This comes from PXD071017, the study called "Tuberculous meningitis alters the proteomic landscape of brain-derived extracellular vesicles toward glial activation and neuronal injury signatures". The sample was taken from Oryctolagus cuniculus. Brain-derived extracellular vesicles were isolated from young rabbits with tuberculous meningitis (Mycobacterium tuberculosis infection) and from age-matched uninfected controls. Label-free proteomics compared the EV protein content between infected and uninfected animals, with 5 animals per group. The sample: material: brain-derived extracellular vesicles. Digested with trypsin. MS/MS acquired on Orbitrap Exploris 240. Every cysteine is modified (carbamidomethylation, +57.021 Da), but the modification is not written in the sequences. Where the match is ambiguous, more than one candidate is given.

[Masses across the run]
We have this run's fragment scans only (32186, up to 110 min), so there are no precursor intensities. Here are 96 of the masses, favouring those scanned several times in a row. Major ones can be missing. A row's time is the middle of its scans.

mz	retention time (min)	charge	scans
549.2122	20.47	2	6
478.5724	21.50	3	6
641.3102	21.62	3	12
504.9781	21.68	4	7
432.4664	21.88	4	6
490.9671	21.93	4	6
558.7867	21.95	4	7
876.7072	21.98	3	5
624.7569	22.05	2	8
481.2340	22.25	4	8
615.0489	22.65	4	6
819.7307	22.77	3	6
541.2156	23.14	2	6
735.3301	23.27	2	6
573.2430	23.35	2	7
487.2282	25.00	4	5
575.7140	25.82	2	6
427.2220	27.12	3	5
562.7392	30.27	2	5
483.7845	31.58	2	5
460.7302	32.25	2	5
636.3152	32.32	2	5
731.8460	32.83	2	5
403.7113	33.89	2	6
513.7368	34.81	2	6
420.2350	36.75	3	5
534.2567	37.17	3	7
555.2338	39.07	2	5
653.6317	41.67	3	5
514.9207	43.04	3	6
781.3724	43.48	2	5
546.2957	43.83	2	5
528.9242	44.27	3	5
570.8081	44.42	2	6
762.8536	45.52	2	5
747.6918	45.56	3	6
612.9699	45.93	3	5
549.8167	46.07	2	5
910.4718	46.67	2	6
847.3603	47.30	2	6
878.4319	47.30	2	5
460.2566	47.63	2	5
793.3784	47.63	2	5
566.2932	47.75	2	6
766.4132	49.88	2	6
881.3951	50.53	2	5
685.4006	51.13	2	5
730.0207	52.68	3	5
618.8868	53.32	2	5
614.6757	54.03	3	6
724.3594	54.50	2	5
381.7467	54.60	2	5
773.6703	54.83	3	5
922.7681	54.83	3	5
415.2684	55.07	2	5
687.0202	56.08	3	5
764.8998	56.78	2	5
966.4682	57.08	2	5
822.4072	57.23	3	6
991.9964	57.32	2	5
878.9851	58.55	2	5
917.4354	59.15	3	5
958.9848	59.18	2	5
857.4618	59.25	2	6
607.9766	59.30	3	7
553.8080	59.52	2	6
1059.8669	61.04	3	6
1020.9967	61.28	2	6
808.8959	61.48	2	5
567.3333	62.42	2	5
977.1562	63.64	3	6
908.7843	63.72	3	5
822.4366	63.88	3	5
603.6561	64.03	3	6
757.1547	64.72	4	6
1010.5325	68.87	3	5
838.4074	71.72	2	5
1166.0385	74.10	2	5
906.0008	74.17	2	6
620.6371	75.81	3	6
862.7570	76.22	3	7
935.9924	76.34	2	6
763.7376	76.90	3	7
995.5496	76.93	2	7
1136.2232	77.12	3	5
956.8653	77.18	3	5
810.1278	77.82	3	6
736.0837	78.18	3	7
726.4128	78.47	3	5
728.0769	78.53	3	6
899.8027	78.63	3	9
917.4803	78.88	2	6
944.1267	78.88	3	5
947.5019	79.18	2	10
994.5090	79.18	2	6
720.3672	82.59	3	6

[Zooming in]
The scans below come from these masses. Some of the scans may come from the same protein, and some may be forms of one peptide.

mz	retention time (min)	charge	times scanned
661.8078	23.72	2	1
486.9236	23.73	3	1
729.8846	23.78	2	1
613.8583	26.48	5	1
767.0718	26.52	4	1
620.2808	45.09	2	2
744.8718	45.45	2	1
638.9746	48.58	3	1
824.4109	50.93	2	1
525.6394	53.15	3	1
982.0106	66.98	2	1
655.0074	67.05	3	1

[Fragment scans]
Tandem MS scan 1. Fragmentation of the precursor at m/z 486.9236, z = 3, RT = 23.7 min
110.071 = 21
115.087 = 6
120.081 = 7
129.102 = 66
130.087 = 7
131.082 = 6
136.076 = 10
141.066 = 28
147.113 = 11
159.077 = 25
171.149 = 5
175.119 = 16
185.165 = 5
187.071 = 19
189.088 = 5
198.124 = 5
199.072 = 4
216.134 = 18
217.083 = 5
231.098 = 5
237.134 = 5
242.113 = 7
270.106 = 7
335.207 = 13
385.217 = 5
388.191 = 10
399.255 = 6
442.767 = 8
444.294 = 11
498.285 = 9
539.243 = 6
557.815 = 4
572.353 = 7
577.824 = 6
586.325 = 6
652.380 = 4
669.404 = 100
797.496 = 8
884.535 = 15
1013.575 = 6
Ion assignments:
* 175.119 = y1 +R
* 444.294 = y4 +GVI
* 572.353 = y5 +Q
* 669.404 = y6 +P
* 335.207 = y6²⁺
* 797.496 = y7 +K
* 399.255 = y7²⁺
* 884.535 = y8 +S
* 442.767 = y8²⁺
* 1013.575 = y9 +E
* 557.815 = y10²⁺ +T
* 586.325 = y11²⁺ +G
* 187.071 = b2 +AD
* 652.380 = y6-NH3
* 498.285 = y9-H2O²⁺
* 270.106 = b3-H2O
* 159.077 = a2
* 189.088 = internal DT-CO
* 198.124 = internal SK-H2O
* 199.072 = internal DT-H2O
* 216.134 = internal SK
* 217.083 = internal DT
* 231.098 = internal TE
Best hit: ADTGTESKPQGVIR, 0.99

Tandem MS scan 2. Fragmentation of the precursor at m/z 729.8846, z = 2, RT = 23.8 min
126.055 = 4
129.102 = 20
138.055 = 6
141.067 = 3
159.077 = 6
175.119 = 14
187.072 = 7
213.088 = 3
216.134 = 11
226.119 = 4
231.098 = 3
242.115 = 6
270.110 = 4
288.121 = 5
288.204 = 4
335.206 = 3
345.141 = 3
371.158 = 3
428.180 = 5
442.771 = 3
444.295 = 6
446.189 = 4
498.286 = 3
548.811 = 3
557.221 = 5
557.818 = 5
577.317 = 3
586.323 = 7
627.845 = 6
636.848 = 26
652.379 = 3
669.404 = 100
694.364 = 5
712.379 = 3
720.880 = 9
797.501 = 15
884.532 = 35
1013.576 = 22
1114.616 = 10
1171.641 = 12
Same neutral mass as scan 1, in a different charge state and at about the same time. Shared peaks include scan 1's y4, y6, y7, y8, y8²⁺, y9, y10²⁺ and y11²⁺.
Ion assignments:
* 175.119 = y1 +R
* 288.204 = y2 +I
* 444.295 = y4 +GV
* 669.404 = y6 +PQ
* 797.501 = y7 +K
* 884.532 = y8 +S
* 442.771 = y8²⁺
* 1013.576 = y9 +E
* 1114.616 = y10 +T
* 557.818 = y10²⁺
* 1171.641 = y11 +G
* 586.323 = y11²⁺
* 636.848 = y12²⁺ +T
* 694.364 = y13²⁺ +D
* 187.072 = b2 +AD
* 288.121 = b3 +T
* 345.141 = b4 +G
* 446.189 = b5 +T
* 652.379 = y6-NH3
* 498.286 = y9-H2O²⁺
* 548.811 = y10-H2O²⁺
* 577.317 = y11-H2O²⁺
* 627.845 = y12-H2O²⁺
* 270.110 = b3-H2O
* 428.180 = b5-H2O
* 557.221 = b6-H2O
* 159.077 = a2
* 720.880 = parent-H2O²⁺
* 213.088 = internal TE-H2O
* 216.134 = internal SK
* 226.119 = internal PQ
* 231.098 = internal TE
Best hit: ADTGTESKPQGVIR, 0.99

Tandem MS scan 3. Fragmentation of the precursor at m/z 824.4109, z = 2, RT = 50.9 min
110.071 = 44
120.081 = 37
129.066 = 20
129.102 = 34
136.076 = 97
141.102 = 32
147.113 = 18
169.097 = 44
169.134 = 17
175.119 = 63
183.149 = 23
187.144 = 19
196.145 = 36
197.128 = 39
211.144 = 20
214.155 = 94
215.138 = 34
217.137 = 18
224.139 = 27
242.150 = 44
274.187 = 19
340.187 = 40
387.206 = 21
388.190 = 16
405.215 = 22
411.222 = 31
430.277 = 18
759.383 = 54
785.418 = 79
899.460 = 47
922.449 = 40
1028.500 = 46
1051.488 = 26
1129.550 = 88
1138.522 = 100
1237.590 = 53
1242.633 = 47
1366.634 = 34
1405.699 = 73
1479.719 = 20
Ion assignments:
* 175.119 = y1 +R
* 274.187 = y2 +V
* 759.383 = y6
* 922.449 = y7 +Y
* 1051.488 = y8 +E
* 1138.522 = y9 +S
* 1237.590 = y10 +V
* 1366.634 = y11 +E
* 1479.719 = y12 +L
* 169.097 = b2 +AP
* 411.222 = b4 +LE
* 141.102 = a2
* 340.187 = internal PLE
* 136.076 = imm. Y
Best hit: APLEVSEYPCVEVR, 0.90
Apparently also in the isolation window: QIYLTENPEEIAAR/2 at m/z 823.92, with b2 242.150, b3 405.215, y4 430.277, y7 785.418, y8 899.460, y9 1028.500, y10 1129.550, y11 1242.633, y12 1405.699

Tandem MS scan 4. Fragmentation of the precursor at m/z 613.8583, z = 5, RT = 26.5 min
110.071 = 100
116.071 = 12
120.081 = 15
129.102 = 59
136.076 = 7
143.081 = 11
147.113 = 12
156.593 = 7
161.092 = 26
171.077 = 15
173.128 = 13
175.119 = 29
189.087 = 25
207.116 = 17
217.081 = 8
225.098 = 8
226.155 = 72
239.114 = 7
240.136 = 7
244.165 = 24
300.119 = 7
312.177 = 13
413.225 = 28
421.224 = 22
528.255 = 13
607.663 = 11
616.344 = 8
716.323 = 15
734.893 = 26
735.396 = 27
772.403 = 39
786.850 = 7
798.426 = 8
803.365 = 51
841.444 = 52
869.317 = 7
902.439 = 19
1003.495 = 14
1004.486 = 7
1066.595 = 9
Ion assignments:
* 175.119 = y1 +R
* 312.177 = y2 +H
* 156.593 = y2²⁺
* 413.225 = y3 +T
* 207.116 = y3²⁺
* 528.255 = y4 +D
* 803.365 = y7 +STS
* 902.439 = y8 +V
* 786.850 = y14²⁺
* 189.087 = b2 +TS
* 171.077 = b2-H2O
* 300.119 = b3-H2O
* 161.092 = a2
* 217.081 = internal SE
* 225.098 = internal SH
* 239.114 = internal TH
* 110.071 = imm. H
* 120.081 = imm. F
Best hit: TSEEEKDCETHFTEDSHTVSTSDTHR, 0.90

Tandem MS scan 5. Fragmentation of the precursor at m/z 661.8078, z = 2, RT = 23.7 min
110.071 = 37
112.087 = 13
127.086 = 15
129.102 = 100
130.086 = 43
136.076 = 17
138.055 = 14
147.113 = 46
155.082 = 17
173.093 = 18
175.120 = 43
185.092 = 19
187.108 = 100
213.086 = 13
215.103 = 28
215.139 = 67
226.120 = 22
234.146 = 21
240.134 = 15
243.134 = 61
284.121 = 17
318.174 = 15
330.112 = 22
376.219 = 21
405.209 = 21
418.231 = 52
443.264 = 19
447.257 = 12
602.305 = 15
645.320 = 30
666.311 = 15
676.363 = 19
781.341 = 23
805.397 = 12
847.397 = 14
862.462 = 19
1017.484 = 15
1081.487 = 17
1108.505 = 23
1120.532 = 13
Ion assignments:
* 147.113 = y1 +K
* 376.219 = y3 +TQ
* 447.257 = y4 +A
* 676.363 = y6 +TQ
* 805.397 = y7 +E
* 1108.505 = y10 +SSE
* 215.103 = b2 +DV
* 129.102 = y1-H2O
* 130.086 = y1-NH3
* 284.121 = b3-H2O
* 187.108 = a2
Best hit: DVSSEETQATQK, 0.99
Apparently also in the isolation window: LEATQDM[+15.9949]TPSSK/2 at m/z 662.31, with y2 234.146, b2 243.134, y4 418.231, y6 666.311, y7 781.341, y10 1081.487

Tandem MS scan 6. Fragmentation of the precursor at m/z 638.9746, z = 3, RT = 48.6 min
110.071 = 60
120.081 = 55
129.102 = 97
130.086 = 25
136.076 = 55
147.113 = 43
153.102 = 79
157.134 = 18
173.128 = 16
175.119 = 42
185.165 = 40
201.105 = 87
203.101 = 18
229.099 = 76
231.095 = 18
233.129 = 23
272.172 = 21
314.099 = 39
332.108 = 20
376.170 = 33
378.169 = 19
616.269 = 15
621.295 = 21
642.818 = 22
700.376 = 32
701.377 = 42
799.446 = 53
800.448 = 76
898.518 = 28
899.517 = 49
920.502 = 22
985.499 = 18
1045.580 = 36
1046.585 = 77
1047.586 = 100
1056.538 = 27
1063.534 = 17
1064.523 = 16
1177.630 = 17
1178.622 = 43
Ion assignments:
* 147.113 = y1 +K
* 985.499 = y9
* 1056.538 = y10 +A
* 642.818 = y12²⁺ +PM
* 332.108 = b3 +DSE
* 129.102 = y1-H2O
* 130.086 = y1-NH3
* 314.099 = b3-H2O
* 110.071 = imm. H
Best hit: DSEVLSPMADESLAVSHK, 0.90

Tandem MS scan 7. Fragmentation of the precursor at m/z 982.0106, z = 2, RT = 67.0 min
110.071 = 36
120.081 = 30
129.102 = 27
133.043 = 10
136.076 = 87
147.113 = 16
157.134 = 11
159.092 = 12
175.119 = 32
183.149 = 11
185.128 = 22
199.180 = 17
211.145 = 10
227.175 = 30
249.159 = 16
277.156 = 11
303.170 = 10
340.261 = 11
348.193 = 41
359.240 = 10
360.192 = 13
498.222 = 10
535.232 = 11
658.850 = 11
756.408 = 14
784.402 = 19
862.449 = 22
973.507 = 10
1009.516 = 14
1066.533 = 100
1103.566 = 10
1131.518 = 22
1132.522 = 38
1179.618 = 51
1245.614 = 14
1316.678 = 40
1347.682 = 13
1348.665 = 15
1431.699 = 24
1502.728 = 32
Ion assignments:
* 175.119 = y1 +R
* 359.240 = y3 +LA
* 862.449 = y7
* 1009.516 = y8 +F
* 1066.533 = y9 +G
* 1179.618 = y10 +L
* 1316.678 = y11 +H
* 658.850 = y11²⁺
* 1431.699 = y12 +D
* 1502.728 = y13 +A
* 185.128 = b2 +LA
* 348.193 = b3 +Y
* 784.402 = b7
* 157.134 = a2
* 756.408 = a7
* 973.507 = parent-NH3²⁺
* 249.159 = internal YI-CO
* 277.156 = internal YI
* 110.071 = imm. H
* 120.081 = imm. F
* 136.076 = imm. Y
* 159.092 = imm. W
Best hit: LAYIADHLGFSWTELAR, 0.99

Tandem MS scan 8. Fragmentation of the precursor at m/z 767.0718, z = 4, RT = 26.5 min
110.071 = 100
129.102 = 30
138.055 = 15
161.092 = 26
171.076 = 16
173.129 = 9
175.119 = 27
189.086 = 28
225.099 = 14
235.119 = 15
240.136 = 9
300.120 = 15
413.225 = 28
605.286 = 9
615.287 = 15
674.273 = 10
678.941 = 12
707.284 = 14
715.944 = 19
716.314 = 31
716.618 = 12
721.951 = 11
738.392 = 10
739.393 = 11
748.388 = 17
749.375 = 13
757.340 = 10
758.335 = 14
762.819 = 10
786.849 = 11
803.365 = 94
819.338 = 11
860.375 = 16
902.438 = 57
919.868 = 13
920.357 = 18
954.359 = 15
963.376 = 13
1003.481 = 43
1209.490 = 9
The same neutral mass as scan 4, at another charge and at about the same time. The peaks in common include that scan's b2, y1, y3, y7, y8 and y14²⁺.
Ion assignments:
* 175.119 = y1 +R
* 413.225 = y3 +TH
* 615.287 = y5 +SD
* 803.365 = y7 +ST
* 902.438 = y8 +V
* 1003.481 = y9 +T
* 786.849 = y14²⁺
* 860.375 = y15²⁺ +F
* 189.086 = b2 +TS
* 819.338 = b7
* 919.868 = b15²⁺
* 963.376 = b16²⁺ +S
* 721.951 = b18³⁺ +HT
* 605.286 = y11-H2O²⁺
* 171.076 = b2-H2O
* 300.120 = b3-H2O
* 954.359 = b16-H2O²⁺
* 161.092 = a2
* 762.819 = parent-NH3⁴⁺
* 225.099 = internal SH
* 110.071 = imm. H
Best hit: TSEEEKDCETHFTEDSHTVSTSDTHR, 0.90

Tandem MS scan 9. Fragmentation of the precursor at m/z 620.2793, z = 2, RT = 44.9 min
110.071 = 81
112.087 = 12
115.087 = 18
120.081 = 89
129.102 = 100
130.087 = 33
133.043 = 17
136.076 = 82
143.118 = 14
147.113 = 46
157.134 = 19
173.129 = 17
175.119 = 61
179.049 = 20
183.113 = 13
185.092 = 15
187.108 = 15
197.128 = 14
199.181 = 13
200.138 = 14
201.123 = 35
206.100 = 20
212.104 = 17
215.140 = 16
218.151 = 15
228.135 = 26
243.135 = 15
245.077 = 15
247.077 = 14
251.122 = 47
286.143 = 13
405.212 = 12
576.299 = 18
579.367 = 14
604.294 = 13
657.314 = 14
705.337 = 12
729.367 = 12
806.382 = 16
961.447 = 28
Ion assignments:
* 147.113 = y1 +K
* 218.151 = y2 +A
* 604.294 = y5 +EQE
* 961.447 = y8 +DEL
* 129.102 = y1-H2O
* 130.087 = y1-NH3
* 200.138 = y2-H2O
* 201.123 = y2-NH3
* 251.122 = a2
* 120.081 = imm. F
Best hit: MFDELEQEAK, 0.90

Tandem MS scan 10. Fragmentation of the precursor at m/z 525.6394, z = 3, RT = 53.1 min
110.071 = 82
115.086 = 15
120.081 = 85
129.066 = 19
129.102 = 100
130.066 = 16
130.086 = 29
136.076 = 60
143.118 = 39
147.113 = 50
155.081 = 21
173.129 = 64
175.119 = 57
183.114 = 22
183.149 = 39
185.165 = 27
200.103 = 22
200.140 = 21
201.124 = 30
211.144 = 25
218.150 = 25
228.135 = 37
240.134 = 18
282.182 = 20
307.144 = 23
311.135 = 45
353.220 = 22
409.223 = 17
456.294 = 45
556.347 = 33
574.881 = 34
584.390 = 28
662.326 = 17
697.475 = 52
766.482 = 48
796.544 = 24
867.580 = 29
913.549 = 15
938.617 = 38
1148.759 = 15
Ion assignments:
* 147.113 = y1 +K
* 218.150 = y2 +A
* 556.347 = y6
* 766.482 = y8 +PL
* 913.549 = y9 +F
* 129.066 = b2 +AG
* 228.135 = b3 +V
* 129.102 = y1-H2O
* 130.086 = y1-NH3
* 201.124 = y2-NH3
* 200.140 = a3
* 240.134 = internal PAA
* 282.182 = internal LPA
* 353.220 = internal LPAA
* 110.071 = imm. H
* 120.081 = imm. F
Best hit: AGVLPSHFPLPAAVAK, 0.90
Apparently also in the isolation window: QAQVPLAAVIKPLAR/3 at m/z 525.67, with y1 175.119, b2 200.103, y4 456.294, y5 584.390, y6 697.475, y7 796.544, y8 867.580, y9 938.617, y11 1148.759

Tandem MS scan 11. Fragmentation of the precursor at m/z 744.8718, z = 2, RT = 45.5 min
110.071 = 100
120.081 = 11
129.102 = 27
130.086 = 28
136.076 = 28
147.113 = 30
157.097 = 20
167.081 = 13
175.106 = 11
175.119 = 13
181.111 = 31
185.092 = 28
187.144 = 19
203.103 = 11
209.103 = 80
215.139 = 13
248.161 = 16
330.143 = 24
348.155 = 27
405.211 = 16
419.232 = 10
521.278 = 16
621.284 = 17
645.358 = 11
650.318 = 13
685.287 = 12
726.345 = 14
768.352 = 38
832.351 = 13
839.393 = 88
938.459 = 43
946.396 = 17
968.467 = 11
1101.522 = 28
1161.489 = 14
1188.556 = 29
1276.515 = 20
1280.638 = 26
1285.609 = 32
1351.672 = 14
Ion assignments:
* 147.113 = y1 +K
* 248.161 = y2 +T
* 521.278 = y4 +CL
* 650.318 = y5 +E
* 1280.638 = y11
* 1351.672 = y12 +A
* 209.103 = b2 +HA
* 726.345 = b7
* 968.467 = b9 +IE
* 129.102 = y1-H2O
* 130.086 = y1-NH3
* 181.111 = a2
* 110.071 = imm. H
Best hit: HATDTSLIECLTK, 0.99
Apparently also in the isolation window: LTDSQNFDEYMK/2 at m/z 745.83, with b2 215.139, y5 685.287, y6 832.351, y7 946.396, y9 1161.489, y10 1276.515

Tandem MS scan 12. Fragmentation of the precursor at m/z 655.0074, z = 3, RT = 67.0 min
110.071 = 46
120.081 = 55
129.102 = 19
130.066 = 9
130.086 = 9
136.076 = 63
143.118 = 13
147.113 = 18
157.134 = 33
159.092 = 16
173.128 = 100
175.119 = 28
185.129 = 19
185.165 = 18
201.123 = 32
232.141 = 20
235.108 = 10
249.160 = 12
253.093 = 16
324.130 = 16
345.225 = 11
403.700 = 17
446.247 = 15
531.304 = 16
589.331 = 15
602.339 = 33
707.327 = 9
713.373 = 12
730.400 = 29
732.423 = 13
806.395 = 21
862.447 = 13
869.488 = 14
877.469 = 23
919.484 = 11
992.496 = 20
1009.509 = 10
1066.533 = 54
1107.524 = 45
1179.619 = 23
Same neutral mass as scan 7, in a different charge state and at about the same time. Shared peaks include that scan's b2, y1, y7, y8, y9 and y10.
Ion assignments:
* 175.119 = y1 +R
* 589.331 = y5
* 862.447 = y7 +SW
* 1009.509 = y8 +F
* 1066.533 = y9 +G
* 1179.619 = y10 +L
* 185.129 = b2 +LA
* 992.496 = y8-NH3
* 157.134 = a2
* 235.108 = internal AY
* 253.093 = internal DH
* 324.130 = internal ADH
* 110.071 = imm. H
* 120.081 = imm. F
* 136.076 = imm. Y
* 159.092 = imm. W
Best hit: LAYIADHLGFSWTELAR, 0.90
Apparently also in the isolation window: SLDDFQAWLGR/2 at m/z 654.32, with b2 201.123, y2 232.141, y3 345.225, y4 531.304, y5 602.339, y6 730.400, y7 877.469, y9 1107.524

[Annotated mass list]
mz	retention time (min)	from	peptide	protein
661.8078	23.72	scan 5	DVSSEETQATQK	ANK2
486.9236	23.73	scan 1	ADTGTESKPQGVIR	ANK2
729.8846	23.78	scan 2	ADTGTESKPQGVIR	ANK2
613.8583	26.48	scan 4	TSEEEKDCETHFTEDSHTVSTSDTHR	ANK2
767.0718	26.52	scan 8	TSEEEKDCETHFTEDSHTVSTSDTHR	ANK2
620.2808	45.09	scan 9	MFDELEQEAK	ANK2
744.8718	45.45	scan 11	HATDTSLIECLTK	ANK2
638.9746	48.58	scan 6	DSEVLSPMADESLAVSHK	ANK2
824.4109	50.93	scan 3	APLEVSEYPCVEVR	ANK2
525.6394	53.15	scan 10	AGVLPSHFPLPAAVAK	ANK2
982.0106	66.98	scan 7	LAYIADHLGFSWTELAR	ANK2
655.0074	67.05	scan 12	LAYIADHLGFSWTELAR	ANK2

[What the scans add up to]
- Scans 1, 2, 3, 4, 5, 6, 7, 8, 9, 10, 11 and 12: 9 peptides of Ankyrin 2 (ANK2, A0A5F9CNS6). These scans cover residues 1583-1596, 1657-1668, 2351-2364, 2377-2394, 2440-2455, 2557-2566, 2692-2717, 3527-3543 and 3581-3593 of its 3805 residues.